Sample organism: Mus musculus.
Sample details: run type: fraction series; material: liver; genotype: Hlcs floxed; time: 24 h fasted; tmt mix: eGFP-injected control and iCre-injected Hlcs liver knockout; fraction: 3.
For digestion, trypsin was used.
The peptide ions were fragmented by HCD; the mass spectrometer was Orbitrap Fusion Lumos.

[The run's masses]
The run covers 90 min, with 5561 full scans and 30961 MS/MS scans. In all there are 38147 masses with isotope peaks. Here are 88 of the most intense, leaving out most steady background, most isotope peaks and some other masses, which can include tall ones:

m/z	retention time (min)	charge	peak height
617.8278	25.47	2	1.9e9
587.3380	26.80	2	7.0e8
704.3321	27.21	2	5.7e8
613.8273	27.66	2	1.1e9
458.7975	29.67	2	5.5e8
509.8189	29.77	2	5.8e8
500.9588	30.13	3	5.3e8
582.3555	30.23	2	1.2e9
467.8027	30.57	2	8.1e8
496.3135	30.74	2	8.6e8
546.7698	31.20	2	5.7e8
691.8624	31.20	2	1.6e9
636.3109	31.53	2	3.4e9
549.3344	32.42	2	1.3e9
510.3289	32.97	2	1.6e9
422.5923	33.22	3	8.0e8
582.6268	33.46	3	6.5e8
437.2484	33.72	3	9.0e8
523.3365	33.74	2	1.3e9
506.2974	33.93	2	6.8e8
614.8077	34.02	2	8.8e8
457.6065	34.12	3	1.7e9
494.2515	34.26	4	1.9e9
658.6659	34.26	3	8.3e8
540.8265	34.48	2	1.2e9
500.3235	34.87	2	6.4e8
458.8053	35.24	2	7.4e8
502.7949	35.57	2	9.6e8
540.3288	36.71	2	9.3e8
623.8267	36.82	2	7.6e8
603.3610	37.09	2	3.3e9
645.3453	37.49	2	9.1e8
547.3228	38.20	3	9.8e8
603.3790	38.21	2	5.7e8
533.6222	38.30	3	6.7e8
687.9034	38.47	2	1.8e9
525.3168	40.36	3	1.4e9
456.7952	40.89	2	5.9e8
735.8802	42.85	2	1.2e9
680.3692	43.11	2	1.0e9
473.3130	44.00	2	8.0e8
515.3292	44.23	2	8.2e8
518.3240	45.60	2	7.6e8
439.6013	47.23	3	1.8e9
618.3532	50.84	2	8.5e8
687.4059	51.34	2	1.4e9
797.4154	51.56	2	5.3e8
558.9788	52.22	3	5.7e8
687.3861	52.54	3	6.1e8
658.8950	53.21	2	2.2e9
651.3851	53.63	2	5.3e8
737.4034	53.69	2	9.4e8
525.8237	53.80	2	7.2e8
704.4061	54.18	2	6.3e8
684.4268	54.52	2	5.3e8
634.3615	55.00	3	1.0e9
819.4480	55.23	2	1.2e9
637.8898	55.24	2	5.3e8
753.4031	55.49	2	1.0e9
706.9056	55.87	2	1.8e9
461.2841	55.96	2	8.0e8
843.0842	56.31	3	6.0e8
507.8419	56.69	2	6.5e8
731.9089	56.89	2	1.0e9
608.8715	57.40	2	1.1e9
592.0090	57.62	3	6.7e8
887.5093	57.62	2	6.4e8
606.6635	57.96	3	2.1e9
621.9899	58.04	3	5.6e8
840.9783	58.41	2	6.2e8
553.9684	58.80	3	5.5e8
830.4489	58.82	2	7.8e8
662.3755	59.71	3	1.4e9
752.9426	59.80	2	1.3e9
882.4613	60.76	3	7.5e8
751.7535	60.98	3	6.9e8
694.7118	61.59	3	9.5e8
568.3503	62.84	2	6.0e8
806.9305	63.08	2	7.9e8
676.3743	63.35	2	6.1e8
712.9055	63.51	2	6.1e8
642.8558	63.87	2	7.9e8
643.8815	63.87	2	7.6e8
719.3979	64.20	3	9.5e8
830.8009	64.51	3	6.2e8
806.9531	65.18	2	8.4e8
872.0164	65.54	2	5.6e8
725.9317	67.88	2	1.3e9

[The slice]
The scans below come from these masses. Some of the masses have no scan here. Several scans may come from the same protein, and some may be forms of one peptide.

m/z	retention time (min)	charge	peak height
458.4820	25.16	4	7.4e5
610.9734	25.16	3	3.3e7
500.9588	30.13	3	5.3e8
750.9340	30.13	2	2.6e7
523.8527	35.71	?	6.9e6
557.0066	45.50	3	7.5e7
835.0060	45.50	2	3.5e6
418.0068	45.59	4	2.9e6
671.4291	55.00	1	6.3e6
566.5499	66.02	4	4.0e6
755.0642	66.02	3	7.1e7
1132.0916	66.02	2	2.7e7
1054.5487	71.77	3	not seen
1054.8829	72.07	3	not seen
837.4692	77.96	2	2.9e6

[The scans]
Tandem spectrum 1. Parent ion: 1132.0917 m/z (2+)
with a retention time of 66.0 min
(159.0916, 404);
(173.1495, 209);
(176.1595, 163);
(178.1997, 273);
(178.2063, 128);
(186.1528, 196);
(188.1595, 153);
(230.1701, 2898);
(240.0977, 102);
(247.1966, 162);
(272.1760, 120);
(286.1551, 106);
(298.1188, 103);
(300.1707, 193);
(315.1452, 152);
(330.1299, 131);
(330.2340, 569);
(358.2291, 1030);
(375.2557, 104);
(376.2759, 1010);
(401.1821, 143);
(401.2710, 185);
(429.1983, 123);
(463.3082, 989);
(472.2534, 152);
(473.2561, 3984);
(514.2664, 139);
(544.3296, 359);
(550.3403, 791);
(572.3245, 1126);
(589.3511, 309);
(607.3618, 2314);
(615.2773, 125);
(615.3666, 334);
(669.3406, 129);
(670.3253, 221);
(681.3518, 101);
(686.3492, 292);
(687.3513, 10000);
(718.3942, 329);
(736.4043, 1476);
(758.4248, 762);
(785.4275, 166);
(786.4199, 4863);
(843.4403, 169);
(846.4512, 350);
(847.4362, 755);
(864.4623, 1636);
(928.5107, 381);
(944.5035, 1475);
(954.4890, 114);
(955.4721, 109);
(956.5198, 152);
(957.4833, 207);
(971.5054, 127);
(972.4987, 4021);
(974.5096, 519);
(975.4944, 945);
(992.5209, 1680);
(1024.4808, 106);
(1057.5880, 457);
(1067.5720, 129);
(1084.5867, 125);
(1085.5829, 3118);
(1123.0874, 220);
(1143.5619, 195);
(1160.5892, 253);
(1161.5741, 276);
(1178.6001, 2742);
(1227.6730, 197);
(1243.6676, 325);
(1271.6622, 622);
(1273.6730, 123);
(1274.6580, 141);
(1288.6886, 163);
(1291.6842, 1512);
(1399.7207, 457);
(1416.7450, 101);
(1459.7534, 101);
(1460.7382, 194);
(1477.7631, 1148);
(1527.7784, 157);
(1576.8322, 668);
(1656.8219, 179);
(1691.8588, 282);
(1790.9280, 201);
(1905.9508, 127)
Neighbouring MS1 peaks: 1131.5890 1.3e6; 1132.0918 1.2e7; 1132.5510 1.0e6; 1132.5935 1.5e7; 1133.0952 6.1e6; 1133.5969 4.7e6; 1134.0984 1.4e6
Best candidate: (tmt)-QDVDVWLWQQEGSSK(tmt), high
Source protein: 3-hydroxyanthranilate 3,4-dioxygenase (Haao, Q78JT3)
Peaks accounted for: 159.0916 is imm W; 230.1701 is intact tag; 272.1760 is WL-CO internal; 286.1551 is VW internal; 300.1707 is WL internal; 315.1452 is WQ internal; 330.1299 is DVD internal; 330.2340 is a1; 358.2291 is b1; 376.2759 is y1; 401.1821 is DVW internal; 429.1983 is DVDV internal; 463.3082 is y2; 473.2561 is b2; 514.2664 is DVWL internal; 544.3296 is a3; 550.3403 is y3; 572.3245 is b3; 589.3511 is y4-H2O; 607.3618 is y4; 669.3406 is b4-H2O; 670.3253 is b4-NH3; 687.3513 is b4; 718.3942 is y5-H2O; 736.4043 is y5; 758.4248 is a5; 786.4199 is b5; 846.4512 is y6-H2O; 847.4362 is y6-NH3; 864.4623 is y6; 944.5035 is a6; 954.4890 is b6-H2O; 955.4721 is b6-NH3; 972.4987 is b6; 974.5096 is y7-H2O; 975.4944 is y7-NH3; 992.5209 is y7; 1057.5880 is a7; 1067.5720 is b7-H2O; 1085.5829 is b7; 1123.0874 is prec-H2O^2+; 1160.5892 is y8-H2O; 1161.5741 is y8-NH3; 1178.6001 is y8; 1243.6676 is a8; 1271.6622 is b8; 1273.6730 is y9-H2O; 1274.6580 is y9-NH3; 1291.6842 is y9; 1399.7207 is b9; 1459.7534 is y10-H2O; 1460.7382 is y10-NH3; 1477.7631 is y10; 1527.7784 is b10; 1576.8322 is y11; 1656.8219 is b11; 1691.8588 is y12; 1790.9280 is y13; 1905.9508 is y14

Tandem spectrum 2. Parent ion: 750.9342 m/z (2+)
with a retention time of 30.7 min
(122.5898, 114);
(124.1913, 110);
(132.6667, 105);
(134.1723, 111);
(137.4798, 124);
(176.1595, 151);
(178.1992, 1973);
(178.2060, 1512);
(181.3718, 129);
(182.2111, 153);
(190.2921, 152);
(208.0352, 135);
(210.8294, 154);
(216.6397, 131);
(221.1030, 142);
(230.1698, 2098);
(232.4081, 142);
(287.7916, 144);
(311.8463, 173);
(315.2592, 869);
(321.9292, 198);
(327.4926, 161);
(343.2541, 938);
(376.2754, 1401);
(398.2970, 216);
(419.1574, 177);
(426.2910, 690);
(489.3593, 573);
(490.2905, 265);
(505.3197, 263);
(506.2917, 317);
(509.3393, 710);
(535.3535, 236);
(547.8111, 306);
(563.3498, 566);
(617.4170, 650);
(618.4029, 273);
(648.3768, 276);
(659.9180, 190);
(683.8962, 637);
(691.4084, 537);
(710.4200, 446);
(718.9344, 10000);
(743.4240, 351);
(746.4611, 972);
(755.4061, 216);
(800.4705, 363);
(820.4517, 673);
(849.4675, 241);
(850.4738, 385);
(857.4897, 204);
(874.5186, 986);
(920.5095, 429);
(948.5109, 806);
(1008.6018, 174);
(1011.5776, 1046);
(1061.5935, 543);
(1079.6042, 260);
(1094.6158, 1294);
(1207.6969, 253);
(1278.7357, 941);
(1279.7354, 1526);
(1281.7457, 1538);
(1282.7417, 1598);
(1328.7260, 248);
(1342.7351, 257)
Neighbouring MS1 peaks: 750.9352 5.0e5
Best candidate: (tmt)-LM(ox)HQEQLK(tmt), high
Source protein: 3-hydroxyanthranilate 3,4-dioxygenase (Haao, Q78JT3)
Peaks accounted for: 230.1698 is intact tag; 315.2592 is a1; 343.2541 is b1; 376.2754 is y1; 426.2910 is b2-CH4SO; 489.3593 is y2; 490.2905 is b2; 506.2917 is y6^2+; 563.3498 is b3-CH4SO; 617.4170 is y3; 691.4084 is b4-CH4SO; 718.9344 is prec-CH4SO^2+; 746.4611 is y4; 755.4061 is b4; 820.4517 is b5-CH4SO; 857.4897 is y5-NH3; 874.5186 is y5; 948.5109 is b6-CH4SO; 1011.5776 is y6; 1061.5935 is b7-CH4SO; 1094.6158 is y7-CH4SO

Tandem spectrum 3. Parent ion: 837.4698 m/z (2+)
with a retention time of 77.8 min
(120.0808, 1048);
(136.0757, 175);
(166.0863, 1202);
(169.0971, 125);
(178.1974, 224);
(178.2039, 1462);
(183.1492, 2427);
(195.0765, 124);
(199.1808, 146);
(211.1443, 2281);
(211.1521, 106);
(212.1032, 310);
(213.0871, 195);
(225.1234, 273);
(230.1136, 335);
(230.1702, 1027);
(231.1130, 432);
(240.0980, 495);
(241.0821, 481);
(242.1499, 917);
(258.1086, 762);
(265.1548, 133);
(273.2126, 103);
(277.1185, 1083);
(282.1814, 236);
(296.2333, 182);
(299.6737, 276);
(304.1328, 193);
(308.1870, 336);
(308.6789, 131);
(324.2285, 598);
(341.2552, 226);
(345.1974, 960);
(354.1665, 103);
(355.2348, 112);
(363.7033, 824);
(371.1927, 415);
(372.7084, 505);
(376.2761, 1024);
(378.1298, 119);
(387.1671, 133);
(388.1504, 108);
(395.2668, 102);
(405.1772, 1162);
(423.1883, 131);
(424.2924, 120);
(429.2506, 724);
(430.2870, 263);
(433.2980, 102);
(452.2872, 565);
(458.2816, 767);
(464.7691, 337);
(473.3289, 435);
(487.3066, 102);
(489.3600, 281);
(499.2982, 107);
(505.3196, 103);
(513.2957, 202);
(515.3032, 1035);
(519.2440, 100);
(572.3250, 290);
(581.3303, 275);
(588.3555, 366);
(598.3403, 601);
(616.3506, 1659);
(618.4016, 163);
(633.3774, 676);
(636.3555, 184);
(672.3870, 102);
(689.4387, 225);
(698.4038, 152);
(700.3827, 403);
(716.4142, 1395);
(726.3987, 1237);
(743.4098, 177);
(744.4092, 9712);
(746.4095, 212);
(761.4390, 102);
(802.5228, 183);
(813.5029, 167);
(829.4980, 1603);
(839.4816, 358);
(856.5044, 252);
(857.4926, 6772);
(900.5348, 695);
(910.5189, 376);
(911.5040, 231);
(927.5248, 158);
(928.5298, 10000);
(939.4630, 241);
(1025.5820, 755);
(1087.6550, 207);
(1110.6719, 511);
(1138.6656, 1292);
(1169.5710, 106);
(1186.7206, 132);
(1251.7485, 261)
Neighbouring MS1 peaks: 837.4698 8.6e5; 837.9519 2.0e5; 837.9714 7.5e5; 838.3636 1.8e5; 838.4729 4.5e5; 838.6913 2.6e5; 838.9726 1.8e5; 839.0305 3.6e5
Best candidate: (tmt)-DLGTQLAPIIQEF, high
Source protein: 3-hydroxyanthranilate 3,4-dioxygenase (Haao, Q78JT3)
Peaks accounted for: 120.0808 is imm F; 166.0863 is y1; 169.0971 is AP internal; 183.1492 is PI-CO internal; 211.1443 is PI internal; 212.1032 is TQ-H2O internal; 230.1136 is TQ internal; 230.1702 is intact tag; 240.0980 is QE-H2O internal; 242.1499 is QL internal; 258.1086 is QE internal; 277.1185 is y2-H2O; 282.1814 is LAP internal; 324.2285 is PII internal; 345.1974 is b1; 355.2348 is IIQ internal; 371.1927 is IQE internal; 395.2668 is LAPI internal; 405.1772 is y3-H2O; 423.1883 is y3; 430.2870 is a2; 452.2872 is PIIQ internal; 458.2816 is b2; 487.3066 is a3; 515.3032 is b3; 519.2440 is y4-NH3; 581.3303 is PIIQE internal; 588.3555 is a4; 598.3403 is b4-H2O; 616.3506 is b4; 716.4142 is a5; 726.3987 is b5-H2O; 744.4092 is b5; 746.4095 is y6; 829.4980 is a6; 839.4816 is b6-H2O; 857.4926 is b6; 900.5348 is a7; 910.5189 is b7-H2O; 911.5040 is b7-NH3; 928.5298 is b7; 1025.5820 is b8; 1110.6719 is a9; 1138.6656 is b9; 1251.7485 is b10

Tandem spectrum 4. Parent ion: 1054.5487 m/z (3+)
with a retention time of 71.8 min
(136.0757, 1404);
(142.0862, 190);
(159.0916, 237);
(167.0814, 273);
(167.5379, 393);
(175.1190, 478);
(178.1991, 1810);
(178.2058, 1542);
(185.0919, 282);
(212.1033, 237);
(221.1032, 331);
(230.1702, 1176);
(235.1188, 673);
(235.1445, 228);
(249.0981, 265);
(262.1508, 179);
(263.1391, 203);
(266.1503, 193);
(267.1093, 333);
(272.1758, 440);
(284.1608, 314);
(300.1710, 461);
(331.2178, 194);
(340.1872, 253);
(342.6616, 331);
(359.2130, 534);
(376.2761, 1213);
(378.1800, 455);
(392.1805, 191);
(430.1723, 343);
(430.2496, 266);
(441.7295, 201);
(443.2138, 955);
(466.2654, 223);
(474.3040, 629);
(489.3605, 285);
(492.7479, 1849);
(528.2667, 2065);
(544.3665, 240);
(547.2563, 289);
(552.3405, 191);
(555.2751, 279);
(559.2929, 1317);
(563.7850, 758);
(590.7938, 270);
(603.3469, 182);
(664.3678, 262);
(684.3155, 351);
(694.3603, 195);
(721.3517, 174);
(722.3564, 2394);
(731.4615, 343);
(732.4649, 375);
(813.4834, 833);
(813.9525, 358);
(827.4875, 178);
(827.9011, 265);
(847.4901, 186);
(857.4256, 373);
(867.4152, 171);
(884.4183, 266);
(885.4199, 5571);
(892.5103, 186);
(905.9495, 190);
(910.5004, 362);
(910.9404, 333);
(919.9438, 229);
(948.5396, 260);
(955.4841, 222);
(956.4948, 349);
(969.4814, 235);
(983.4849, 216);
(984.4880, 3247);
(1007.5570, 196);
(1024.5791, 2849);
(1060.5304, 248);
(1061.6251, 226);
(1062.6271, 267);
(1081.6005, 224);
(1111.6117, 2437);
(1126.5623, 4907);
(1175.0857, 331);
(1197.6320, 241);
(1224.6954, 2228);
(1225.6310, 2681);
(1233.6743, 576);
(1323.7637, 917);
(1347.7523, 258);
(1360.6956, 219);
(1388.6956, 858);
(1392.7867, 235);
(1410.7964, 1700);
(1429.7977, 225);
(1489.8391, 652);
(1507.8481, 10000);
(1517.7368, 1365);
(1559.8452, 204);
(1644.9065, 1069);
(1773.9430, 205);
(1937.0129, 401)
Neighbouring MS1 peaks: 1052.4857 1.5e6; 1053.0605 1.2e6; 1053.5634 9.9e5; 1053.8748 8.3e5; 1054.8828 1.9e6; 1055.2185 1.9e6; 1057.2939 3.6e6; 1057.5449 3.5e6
Best candidate: (tmt)-EAEYYVAAVYEHPSVLSPNPLELVSR, high
Source protein: Biotinidase (Btd, Q8CIF4)
Peaks accounted for: 136.0757 is imm Y; 167.0814 is PS-H2O internal; 175.1190 is y1; 185.0919 is PS internal; 212.1033 is PN internal; 230.1702 is intact tag; 235.1188 is HP internal; 235.1445 is YV-CO internal; 249.0981 is EH-H2O internal; 262.1508 is y2; 263.1391 is YV internal; 266.1503 is PSV-H2O internal; 267.1093 is EH internal; 284.1608 is PSV internal; 331.2178 is a1; 340.1872 is PLE internal; 359.2130 is b1; 392.1805 is VYE internal; 430.1723 is YEH internal; 430.2496 is b2; 474.3040 is y4; 552.3405 is PLELV internal; 559.2929 is b3; 603.3469 is y5; 664.3678 is PNPLEL internal; 694.3603 is a4; 722.3564 is b4; 813.4834 is y7; 813.9525 is y15-H2O^2+; 827.9011 is b12^2+; 857.4256 is a5; 867.4152 is b5-H2O; 885.4199 is b5; 910.5004 is y8-NH3; 910.9404 is b14-H2O^2+; 919.9438 is b14^2+; 956.4948 is a6; 969.4814 is b15^2+; 984.4880 is b6; 1007.5570 is y9-NH3; 1024.5791 is y9; 1060.5304 is b17-H2O^2+; 1111.6117 is y10; 1126.5623 is b8; 1175.0857 is b19^2+; 1197.6320 is a9; 1224.6954 is y11; 1225.6310 is b9; 1323.7637 is y12; 1360.6956 is a10; 1388.6956 is b10; 1392.7867 is y13-H2O; 1410.7964 is y13; 1489.8391 is y14-H2O; 1507.8481 is y14; 1517.7368 is b11; 1644.9065 is y15; 1773.9430 is y16; 1937.0129 is y17

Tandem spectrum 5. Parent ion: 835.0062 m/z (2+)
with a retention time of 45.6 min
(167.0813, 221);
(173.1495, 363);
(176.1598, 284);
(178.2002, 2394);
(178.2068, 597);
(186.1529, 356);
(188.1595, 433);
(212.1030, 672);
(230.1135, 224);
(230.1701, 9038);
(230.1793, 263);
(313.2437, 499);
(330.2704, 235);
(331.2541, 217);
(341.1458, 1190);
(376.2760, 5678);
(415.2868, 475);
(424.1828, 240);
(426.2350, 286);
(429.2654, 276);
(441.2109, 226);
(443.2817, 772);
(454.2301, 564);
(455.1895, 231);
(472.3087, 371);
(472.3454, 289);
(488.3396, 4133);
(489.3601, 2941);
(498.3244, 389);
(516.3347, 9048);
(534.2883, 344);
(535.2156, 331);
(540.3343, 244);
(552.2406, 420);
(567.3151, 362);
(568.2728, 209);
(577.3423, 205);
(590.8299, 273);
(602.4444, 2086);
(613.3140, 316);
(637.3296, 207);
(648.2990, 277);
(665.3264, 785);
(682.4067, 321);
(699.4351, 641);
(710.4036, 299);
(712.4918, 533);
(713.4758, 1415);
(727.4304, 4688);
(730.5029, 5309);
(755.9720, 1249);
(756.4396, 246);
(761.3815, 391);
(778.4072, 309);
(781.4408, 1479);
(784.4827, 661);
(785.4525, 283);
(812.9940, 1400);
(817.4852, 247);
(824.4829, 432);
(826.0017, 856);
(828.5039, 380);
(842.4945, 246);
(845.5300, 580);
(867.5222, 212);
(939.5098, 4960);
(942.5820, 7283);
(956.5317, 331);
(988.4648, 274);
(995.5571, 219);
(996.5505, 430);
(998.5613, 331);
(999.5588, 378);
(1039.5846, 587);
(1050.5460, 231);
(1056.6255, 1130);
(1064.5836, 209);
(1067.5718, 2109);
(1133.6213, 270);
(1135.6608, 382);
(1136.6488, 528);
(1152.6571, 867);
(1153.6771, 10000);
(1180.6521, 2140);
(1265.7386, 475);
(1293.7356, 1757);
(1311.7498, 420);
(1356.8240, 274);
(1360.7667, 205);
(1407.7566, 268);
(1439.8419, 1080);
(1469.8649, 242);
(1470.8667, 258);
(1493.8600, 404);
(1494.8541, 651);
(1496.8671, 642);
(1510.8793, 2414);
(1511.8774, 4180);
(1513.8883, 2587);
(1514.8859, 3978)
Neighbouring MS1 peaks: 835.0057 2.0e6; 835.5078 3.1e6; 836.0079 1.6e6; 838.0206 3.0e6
Best candidate: TGK(tmt)PNPDQLLK(tmt), high
Source protein: 3-hydroxyanthranilate 3,4-dioxygenase (Haao, Q78JT3)
Peaks accounted for: 212.1030 is PN internal; 230.1701 is intact tag; 341.1458 is PDQ internal; 376.2760 is y1; 415.2868 is GK(tmt) internal; 424.1828 is PNPD internal; 454.2301 is PDQL internal; 455.1895 is NPDQ internal; 488.3396 is a3; 489.3601 is y2; 498.3244 is b3-H2O; 516.3347 is b3; 534.2883 is b8^2+; 552.2406 is PNPDQ internal; 567.3151 is PDQLL internal; 577.3423 is y8^2+; 590.8299 is b9^2+; 602.4444 is y3; 665.3264 is PNPDQL internal; 699.4351 is a5; 710.4036 is b5-NH3; 712.4918 is y4-H2O; 713.4758 is y4-NH3; 727.4304 is b5; 730.5029 is y4; 755.9720 is y9^2+; 784.4827 is y10^2+; 824.4829 is b6; 826.0017 is prec-H2O^2+; 828.5039 is y5-NH3; 845.5300 is y5; 939.5098 is b7; 942.5820 is y6; 1050.5460 is b8-NH3; 1056.6255 is y7; 1067.5718 is b8; 1135.6608 is y8-H2O; 1136.6488 is y8-NH3; 1152.6571 is a9; 1153.6771 is y8; 1180.6521 is b9; 1265.7386 is a10; 1293.7356 is b10

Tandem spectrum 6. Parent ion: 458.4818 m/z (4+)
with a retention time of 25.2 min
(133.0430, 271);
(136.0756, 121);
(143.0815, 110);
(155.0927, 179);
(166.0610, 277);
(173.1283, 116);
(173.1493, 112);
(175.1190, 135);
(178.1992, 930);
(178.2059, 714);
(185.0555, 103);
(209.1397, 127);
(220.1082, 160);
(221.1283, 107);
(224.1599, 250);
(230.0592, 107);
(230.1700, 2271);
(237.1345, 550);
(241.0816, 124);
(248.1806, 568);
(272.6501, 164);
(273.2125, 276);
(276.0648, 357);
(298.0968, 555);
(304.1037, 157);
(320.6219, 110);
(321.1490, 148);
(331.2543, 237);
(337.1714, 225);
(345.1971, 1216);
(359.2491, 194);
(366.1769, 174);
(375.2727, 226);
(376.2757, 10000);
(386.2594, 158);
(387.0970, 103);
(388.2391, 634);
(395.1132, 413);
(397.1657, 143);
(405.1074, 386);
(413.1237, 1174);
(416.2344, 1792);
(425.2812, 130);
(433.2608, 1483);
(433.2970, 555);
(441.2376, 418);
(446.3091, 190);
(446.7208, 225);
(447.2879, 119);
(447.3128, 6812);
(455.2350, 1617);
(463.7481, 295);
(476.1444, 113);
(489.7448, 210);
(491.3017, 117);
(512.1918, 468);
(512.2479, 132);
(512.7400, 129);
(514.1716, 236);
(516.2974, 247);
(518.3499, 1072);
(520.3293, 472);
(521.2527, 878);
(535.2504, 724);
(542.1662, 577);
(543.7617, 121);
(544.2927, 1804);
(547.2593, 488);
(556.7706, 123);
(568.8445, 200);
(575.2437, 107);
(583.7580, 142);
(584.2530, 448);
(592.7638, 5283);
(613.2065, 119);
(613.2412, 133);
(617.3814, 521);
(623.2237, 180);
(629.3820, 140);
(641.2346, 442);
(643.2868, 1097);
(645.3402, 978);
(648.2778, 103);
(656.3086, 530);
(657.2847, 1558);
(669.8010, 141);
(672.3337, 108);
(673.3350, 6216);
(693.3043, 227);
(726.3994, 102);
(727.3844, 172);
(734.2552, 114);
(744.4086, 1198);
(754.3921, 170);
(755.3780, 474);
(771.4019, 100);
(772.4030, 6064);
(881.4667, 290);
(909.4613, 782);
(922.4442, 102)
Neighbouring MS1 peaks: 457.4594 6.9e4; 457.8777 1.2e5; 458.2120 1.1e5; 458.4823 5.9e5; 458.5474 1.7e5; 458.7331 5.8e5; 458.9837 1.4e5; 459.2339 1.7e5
Best candidate: (tmt)-DAQEVHC(cam)DEAAK(tmt), high
Source protein: Biotinidase (Btd, Q8CIF4)
Peaks accounted for: 133.0430 is imm C(cam); 143.0815 is AA internal; 209.1397 is VH-CO internal; 224.1599 is y2^2+; 230.1700 is intact tag; 237.1345 is VH internal; 276.0648 is C(cam)D internal; 298.0968 is HC(cam) internal; 345.1971 is b1; 359.2491 is y1-NH3; 366.1769 is EVH internal; 376.2757 is y1; 387.0970 is C(cam)DE-H2O internal; 388.2391 is a2; 397.1657 is VHC(cam) internal; 405.1074 is C(cam)DE internal; 413.1237 is HC(cam)D internal; 416.2344 is b2; 446.7208 is b6-NH3^2+; 447.3128 is y2; 455.2350 is b6^2+; 476.1444 is C(cam)DEA internal; 512.1918 is VHC(cam)D internal; 516.2974 is a3; 518.3499 is y3; 521.2527 is y7-H2O^2+; 535.2504 is b7^2+; 542.1662 is HC(cam)DE internal; 544.2927 is b3; 583.7580 is b8-H2O^2+; 584.2530 is b8-NH3^2+; 592.7638 is b8^2+; 629.3820 is y4-H2O; 645.3402 is a4; 648.2778 is b9-H2O^2+; 656.3086 is b4-NH3; 657.2847 is b9^2+; 673.3350 is b4; 744.4086 is y5-H2O; 754.3921 is b5-H2O; 755.3780 is b5-NH3; 772.4030 is b5; 881.4667 is a6; 909.4613 is b6; 922.4442 is y6

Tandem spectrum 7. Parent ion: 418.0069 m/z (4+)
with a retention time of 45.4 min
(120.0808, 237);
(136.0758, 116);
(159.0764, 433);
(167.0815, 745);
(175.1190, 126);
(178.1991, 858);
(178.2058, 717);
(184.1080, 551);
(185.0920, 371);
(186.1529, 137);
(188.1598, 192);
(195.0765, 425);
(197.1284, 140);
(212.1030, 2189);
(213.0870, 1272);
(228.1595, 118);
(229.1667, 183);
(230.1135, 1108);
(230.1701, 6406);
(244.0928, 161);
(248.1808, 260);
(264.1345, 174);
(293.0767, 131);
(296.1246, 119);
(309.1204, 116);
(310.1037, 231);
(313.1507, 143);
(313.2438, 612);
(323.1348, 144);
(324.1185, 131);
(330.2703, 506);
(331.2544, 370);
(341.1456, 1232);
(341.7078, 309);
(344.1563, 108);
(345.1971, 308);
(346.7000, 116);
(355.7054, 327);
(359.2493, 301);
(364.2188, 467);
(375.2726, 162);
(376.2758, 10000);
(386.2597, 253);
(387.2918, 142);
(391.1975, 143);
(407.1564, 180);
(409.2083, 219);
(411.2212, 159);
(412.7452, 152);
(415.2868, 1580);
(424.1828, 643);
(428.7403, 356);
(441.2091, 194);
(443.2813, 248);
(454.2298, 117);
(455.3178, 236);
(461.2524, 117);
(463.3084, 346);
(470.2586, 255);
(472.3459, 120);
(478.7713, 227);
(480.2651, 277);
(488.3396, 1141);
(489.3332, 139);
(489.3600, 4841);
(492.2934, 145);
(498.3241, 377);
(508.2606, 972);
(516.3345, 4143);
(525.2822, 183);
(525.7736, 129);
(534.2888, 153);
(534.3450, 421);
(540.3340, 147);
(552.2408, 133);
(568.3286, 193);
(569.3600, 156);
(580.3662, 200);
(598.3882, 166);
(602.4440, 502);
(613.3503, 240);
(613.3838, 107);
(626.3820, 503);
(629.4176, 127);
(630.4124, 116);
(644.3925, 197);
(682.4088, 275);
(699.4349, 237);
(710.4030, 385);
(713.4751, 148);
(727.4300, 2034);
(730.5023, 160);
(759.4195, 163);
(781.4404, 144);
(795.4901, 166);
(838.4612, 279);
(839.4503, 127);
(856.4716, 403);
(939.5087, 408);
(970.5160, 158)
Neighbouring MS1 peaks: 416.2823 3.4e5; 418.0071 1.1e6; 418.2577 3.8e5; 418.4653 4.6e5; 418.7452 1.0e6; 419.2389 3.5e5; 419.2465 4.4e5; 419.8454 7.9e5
Same neutral mass as scan 5, at another charge and at about the same time. Shared peaks include scan 5's b3, b5, b7, b8^2+, y1, y2, y3 and y4.
Best candidate: TGK(tmt)PNPDQLLK(tmt), high
Source protein: 3-hydroxyanthranilate 3,4-dioxygenase (Haao, Q78JT3)
Peaks accounted for: 159.0764 is b2; 184.1080 is PN-CO internal; 185.0920 is PD-CO internal; 212.1030 is PN internal; 213.0870 is PD internal; 230.1701 is intact tag; 244.0928 is DQ internal; 341.1456 is PDQ internal; 355.7054 is b5-NH3^2+; 359.2493 is y1-NH3; 364.2188 is b5^2+; 376.2758 is y1; 387.2918 is GK(tmt)-CO internal; 412.7452 is b6^2+; 415.2868 is GK(tmt) internal; 424.1828 is PNPD internal; 454.2298 is PDQL internal; 455.3178 is K(tmt)P internal; 461.2524 is b7-H2O^2+; 470.2586 is b7^2+; 488.3396 is a3; 489.3600 is y2; 498.3241 is b3-H2O; 516.3345 is b3; 525.2822 is b8-H2O^2+; 525.7736 is b8-NH3^2+; 534.2888 is b8^2+; 552.2408 is PNPDQ internal; 569.3600 is K(tmt)PN internal; 602.4440 is y3; 613.3838 is b4; 626.3820 is GK(tmt)PN internal; 699.4349 is a5; 710.4030 is b5-NH3; 713.4751 is y4-NH3; 727.4300 is b5; 730.5023 is y4; 939.5087 is b7

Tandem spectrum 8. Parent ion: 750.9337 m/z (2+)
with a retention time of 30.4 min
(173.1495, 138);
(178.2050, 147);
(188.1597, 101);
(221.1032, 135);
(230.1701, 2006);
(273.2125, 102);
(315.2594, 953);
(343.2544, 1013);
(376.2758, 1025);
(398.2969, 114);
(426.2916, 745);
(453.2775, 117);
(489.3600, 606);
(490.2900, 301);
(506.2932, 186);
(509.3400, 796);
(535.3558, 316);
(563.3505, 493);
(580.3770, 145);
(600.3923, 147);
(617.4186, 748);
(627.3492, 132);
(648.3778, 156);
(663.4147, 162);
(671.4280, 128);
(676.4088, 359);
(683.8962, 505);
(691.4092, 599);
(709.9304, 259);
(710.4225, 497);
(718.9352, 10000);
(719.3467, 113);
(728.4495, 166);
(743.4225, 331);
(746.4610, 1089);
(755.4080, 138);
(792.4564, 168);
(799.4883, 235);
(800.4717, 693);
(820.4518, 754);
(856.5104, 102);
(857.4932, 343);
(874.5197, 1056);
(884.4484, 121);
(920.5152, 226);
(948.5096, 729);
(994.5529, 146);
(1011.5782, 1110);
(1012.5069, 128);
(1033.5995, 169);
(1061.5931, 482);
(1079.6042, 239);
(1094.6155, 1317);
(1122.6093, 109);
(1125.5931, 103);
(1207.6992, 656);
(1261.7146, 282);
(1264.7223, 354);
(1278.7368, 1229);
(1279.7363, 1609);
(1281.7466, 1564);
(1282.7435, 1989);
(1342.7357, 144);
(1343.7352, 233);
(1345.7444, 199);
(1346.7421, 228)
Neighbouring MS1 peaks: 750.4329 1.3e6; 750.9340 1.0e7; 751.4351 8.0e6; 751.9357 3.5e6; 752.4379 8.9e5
The same precursor as scan 2 and at about the same time. Recurring here: that scan's b4, y1, y2, y3, y4, y5, y6 and y6^2+.
Best candidate: (tmt)-LM(ox)HQEQLK(tmt), high
Source protein: 3-hydroxyanthranilate 3,4-dioxygenase (Haao, Q78JT3)
Peaks accounted for: 230.1701 is intact tag; 315.2594 is a1; 343.2544 is b1; 376.2758 is y1; 426.2916 is b2-CH4SO; 489.3600 is y2; 490.2900 is b2; 506.2932 is y6^2+; 563.3505 is b3-CH4SO; 600.3923 is y3-NH3; 617.4186 is y3; 627.3492 is b3; 691.4092 is b4-CH4SO; 718.9352 is prec-CH4SO^2+; 728.4495 is y4-H2O; 746.4610 is y4; 755.4080 is b4; 820.4518 is b5-CH4SO; 856.5104 is y5-H2O; 857.4932 is y5-NH3; 874.5197 is y5; 884.4484 is b5; 948.5096 is b6-CH4SO; 994.5529 is y6-NH3; 1011.5782 is y6; 1012.5069 is b6; 1061.5931 is b7-CH4SO; 1094.6155 is y7-CH4SO; 1125.5931 is b7

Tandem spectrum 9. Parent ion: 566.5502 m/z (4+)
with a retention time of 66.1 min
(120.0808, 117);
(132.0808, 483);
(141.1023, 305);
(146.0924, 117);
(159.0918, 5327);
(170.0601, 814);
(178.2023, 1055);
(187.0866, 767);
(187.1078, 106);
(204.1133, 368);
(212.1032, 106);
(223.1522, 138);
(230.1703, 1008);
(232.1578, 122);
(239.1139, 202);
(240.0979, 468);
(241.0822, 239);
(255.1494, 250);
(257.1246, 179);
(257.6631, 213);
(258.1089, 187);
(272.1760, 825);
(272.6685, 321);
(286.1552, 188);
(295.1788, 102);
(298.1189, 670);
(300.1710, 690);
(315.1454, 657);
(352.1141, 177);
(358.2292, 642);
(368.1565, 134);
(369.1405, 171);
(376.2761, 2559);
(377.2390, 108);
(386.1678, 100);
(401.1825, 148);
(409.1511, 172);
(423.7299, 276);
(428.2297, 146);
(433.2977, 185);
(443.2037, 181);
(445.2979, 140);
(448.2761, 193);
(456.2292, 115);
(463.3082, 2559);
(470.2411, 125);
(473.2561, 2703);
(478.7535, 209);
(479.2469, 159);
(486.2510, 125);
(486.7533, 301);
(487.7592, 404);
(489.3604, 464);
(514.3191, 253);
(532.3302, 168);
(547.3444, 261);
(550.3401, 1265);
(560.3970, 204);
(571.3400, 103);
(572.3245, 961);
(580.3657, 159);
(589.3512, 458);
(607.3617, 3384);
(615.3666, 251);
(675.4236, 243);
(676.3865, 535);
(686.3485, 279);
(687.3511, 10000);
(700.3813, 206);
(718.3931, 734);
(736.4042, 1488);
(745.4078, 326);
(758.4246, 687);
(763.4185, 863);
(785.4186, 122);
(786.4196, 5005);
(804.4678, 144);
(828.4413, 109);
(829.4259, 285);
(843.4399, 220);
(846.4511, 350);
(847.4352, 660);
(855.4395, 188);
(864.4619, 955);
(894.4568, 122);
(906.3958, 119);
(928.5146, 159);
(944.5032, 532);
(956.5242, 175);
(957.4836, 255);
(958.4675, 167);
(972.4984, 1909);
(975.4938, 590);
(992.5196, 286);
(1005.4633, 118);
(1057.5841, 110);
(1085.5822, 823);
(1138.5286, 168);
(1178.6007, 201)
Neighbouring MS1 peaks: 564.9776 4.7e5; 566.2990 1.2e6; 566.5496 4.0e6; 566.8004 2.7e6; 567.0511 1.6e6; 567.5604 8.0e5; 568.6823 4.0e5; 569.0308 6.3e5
Same neutral mass as scan 1, at another charge and at about the same time. Recurring here: that scan's y1, y2, y3, y4, y5, y6, y7 and y8.
Best candidate: (tmt)-QDVDVWLWQQEGSSK(tmt), high
Source protein: 3-hydroxyanthranilate 3,4-dioxygenase (Haao, Q78JT3)
Peaks accounted for: 159.0918 is imm W; 223.1522 is y2-H2O^2+; 230.1703 is intact tag; 232.1578 is y2^2+; 240.0979 is QE-H2O internal; 257.1246 is QQ internal; 258.1089 is QE internal; 272.1760 is WL-CO internal; 286.1552 is VW internal; 295.1788 is y4-H2O^2+; 300.1710 is WL internal; 315.1454 is WQ internal; 358.2292 is b1; 368.1565 is QQE-H2O internal; 376.2761 is y1; 386.1678 is QQE internal; 401.1825 is DVW internal; 423.7299 is y6-H2O^2+; 428.2297 is LWQ internal; 443.2037 is WQQ internal; 445.2979 is y2-H2O; 456.2292 is b2-NH3; 463.3082 is y2; 473.2561 is b2; 486.2510 is WLW internal; 487.7592 is y7-H2O^2+; 532.3302 is y3-H2O; 550.3401 is y3; 572.3245 is b3; 589.3512 is y4-H2O; 607.3617 is y4; 687.3511 is b4; 718.3931 is y5-H2O; 736.4042 is y5; 758.4246 is a5; 786.4196 is b5; 846.4511 is y6-H2O; 847.4352 is y6-NH3; 864.4619 is y6; 944.5032 is a6; 972.4984 is b6; 975.4938 is y7-NH3; 992.5196 is y7; 1057.5841 is a7; 1085.5822 is b7; 1178.6007 is y8

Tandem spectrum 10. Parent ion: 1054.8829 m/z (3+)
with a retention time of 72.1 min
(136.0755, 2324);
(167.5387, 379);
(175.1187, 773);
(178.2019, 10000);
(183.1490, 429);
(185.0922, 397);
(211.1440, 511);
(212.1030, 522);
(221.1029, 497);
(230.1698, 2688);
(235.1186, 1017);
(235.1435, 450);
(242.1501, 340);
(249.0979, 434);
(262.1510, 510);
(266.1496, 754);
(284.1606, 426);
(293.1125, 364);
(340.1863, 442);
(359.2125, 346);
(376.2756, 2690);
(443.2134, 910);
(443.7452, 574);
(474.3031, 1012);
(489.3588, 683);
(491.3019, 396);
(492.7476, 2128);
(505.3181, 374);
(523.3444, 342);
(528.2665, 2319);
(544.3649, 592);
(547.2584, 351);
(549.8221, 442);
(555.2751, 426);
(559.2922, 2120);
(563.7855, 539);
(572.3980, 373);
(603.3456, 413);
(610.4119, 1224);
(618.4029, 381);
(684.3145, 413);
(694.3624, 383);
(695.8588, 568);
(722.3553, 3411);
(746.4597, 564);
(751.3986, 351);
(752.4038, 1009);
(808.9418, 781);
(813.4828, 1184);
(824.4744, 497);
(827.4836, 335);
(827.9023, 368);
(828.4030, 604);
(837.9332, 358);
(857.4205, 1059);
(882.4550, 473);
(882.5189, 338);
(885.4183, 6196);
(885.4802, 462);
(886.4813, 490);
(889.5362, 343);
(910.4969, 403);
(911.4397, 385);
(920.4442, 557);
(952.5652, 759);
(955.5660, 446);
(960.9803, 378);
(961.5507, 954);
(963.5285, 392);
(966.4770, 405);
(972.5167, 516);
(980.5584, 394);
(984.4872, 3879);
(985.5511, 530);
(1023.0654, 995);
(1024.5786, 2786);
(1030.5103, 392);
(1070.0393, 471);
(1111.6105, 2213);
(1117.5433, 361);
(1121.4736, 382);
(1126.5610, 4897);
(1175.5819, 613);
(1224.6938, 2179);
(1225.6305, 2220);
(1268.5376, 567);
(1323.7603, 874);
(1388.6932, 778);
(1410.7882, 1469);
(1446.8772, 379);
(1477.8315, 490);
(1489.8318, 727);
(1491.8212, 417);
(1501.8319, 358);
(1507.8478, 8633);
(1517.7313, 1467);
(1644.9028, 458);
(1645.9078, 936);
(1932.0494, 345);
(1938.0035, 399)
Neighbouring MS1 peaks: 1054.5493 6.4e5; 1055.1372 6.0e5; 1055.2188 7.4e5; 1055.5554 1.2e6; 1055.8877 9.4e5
Best candidate: (tmt)-EAEYYVAAVYEHPSVLSPNPLELVSR with an M+1 precursor, high
Source protein: Biotinidase (Btd, Q8CIF4)
Peaks accounted for: 136.0755 is imm Y; 175.1187 is y1; 183.1490 is PL-CO internal; 185.0922 is PS internal; 211.1440 is PL internal; 212.1030 is PN internal; 230.1698 is intact tag; 235.1186 is HP internal; 242.1501 is VAA internal; 262.1510 is y2; 266.1496 is PSV-H2O internal; 284.1606 is PSV internal; 293.1125 is EY internal; 340.1863 is PLE internal; 359.2125 is b1; 474.3031 is y4; 559.2922 is b3; 603.3456 is y5; 694.3624 is a4; 722.3553 is b4; 813.4828 is y7; 827.9023 is b12^2+; 828.4030 is b12^2+ 13C; 857.4205 is a5; 885.4183 is b5; 910.4969 is y8-NH3; 966.4770 is b6-H2O; 984.4872 is b6; 1024.5786 is y9; 1111.6105 is y10; 1126.5610 is b8; 1224.6938 is y11; 1225.6305 is b9; 1323.7603 is y12; 1388.6932 is b10; 1410.7882 is y13; 1489.8318 is y14-H2O; 1507.8478 is y14; 1517.7313 is b11; 1644.9028 is y15; 1645.9078 is y15 13C

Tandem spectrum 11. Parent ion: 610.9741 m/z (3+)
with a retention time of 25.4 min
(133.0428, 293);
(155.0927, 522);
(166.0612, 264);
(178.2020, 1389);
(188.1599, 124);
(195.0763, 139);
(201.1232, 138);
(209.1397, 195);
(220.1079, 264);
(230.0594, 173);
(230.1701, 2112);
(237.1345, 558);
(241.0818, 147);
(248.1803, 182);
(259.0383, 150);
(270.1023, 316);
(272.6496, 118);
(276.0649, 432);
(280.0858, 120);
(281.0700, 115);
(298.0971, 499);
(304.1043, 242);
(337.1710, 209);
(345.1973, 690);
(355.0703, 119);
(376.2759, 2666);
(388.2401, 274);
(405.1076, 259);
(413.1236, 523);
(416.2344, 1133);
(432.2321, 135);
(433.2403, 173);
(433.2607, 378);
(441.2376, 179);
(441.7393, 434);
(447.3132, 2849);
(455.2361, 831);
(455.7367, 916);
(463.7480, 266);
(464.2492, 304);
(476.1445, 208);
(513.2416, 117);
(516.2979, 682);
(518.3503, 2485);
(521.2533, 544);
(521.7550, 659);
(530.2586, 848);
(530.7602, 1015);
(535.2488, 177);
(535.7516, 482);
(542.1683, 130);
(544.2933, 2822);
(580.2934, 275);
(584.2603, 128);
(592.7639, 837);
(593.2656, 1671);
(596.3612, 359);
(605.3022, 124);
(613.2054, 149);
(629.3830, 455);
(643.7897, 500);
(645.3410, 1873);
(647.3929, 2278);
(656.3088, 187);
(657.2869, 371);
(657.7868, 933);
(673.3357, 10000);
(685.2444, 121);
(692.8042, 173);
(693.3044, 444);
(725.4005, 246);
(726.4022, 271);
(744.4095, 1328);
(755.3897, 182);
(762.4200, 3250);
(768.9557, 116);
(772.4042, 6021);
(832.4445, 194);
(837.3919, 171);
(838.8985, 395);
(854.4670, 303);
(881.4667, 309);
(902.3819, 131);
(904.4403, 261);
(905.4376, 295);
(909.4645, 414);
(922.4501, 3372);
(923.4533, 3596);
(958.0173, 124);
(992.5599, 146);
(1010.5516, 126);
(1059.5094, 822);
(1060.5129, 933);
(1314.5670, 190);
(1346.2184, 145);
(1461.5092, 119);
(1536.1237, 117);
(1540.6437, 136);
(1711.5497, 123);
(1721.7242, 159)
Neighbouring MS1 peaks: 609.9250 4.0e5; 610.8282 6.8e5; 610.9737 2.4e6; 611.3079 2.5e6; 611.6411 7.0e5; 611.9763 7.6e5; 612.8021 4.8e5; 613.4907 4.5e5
Same neutral mass as scan 6, in a different charge state and at about the same time. The peaks in common include scan 6's b6^2+, b7^2+, b8^2+, b9^2+, y1, y2, y3 and y6.
Best candidate: (tmt)-DAQEVHC(cam)DEAAK(tmt), high
Source protein: Biotinidase (Btd, Q8CIF4)
Peaks accounted for: 133.0428 is imm C(cam); 209.1397 is VH-CO internal; 230.1701 is intact tag; 237.1345 is VH internal; 270.1023 is HC(cam)-CO internal; 276.0649 is C(cam)D internal; 298.0971 is HC(cam) internal; 345.1973 is b1; 376.2759 is y1; 388.2401 is a2; 405.1076 is C(cam)DE internal; 413.1236 is HC(cam)D internal; 416.2344 is b2; 447.3132 is y2; 455.2361 is b6^2+; 455.7367 is b6^2+ 13C; 476.1445 is C(cam)DEA internal; 516.2979 is a3; 518.3503 is y3; 521.2533 is y7-H2O^2+; 521.7550 is y7-H2O^2+ 13C; 530.2586 is y7^2+; 530.7602 is y7^2+ 13C; 535.2488 is b7^2+; 542.1683 is HC(cam)DE internal; 544.2933 is b3; 592.7639 is b8^2+; 605.3022 is prec-NH3^3+; 629.3830 is y4-H2O; 645.3410 is a4; 647.3929 is y4; 656.3088 is b4-NH3; 657.2869 is b9^2+; 673.3357 is b4; 692.8042 is b10^2+; 744.4095 is y5-H2O; 762.4200 is y5; 772.4042 is b5; 881.4667 is a6; 904.4403 is y6-H2O; 905.4376 is y6-H2O 13C; 909.4645 is b6; 922.4501 is y6; 923.4533 is y6 13C; 1059.5094 is y7; 1060.5129 is y7 13C

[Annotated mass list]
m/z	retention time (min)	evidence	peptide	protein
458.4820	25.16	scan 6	(tmt)-DAQEVHC(cam)DEAAK(tmt)	Btd
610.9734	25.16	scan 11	(tmt)-DAQEVHC(cam)DEAAK(tmt)	Btd
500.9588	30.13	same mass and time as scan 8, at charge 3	(tmt)-LM(ox)HQEQLK(tmt)	Haao
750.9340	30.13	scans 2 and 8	(tmt)-LM(ox)HQEQLK(tmt)	Haao
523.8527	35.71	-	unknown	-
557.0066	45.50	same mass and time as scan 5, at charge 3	TGK(tmt)PNPDQLLK(tmt)	Haao
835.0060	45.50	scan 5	TGK(tmt)PNPDQLLK(tmt)	Haao
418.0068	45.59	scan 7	TGK(tmt)PNPDQLLK(tmt)	Haao
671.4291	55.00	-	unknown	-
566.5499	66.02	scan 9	(tmt)-QDVDVWLWQQEGSSK(tmt)	Haao
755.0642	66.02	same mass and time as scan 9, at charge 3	(tmt)-QDVDVWLWQQEGSSK(tmt)	Haao
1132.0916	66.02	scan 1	(tmt)-QDVDVWLWQQEGSSK(tmt)	Haao
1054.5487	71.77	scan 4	(tmt)-EAEYYVAAVYEHPSVLSPNPLELVSR	Btd
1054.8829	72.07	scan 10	(tmt)-EAEYYVAAVYEHPSVLSPNPLELVSR with an M+1 precursor	Btd
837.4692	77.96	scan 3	(tmt)-DLGTQLAPIIQEF	Haao

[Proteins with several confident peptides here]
- Scans 1, 2, 3, 5, 7, 8 and 9: 4 peptides of 3-hydroxyanthranilate 3,4-dioxygenase (Haao, Q78JT3). These scans cover residues 26-33, 136-148, 156-166 and 224-238 of its 286 residues.
- Scans 4, 6, 10 and 11: 2 peptides of Biotinidase (Btd, Q8CIF4). These scans cover residues 31-56 and 351-362 of its 520 residues.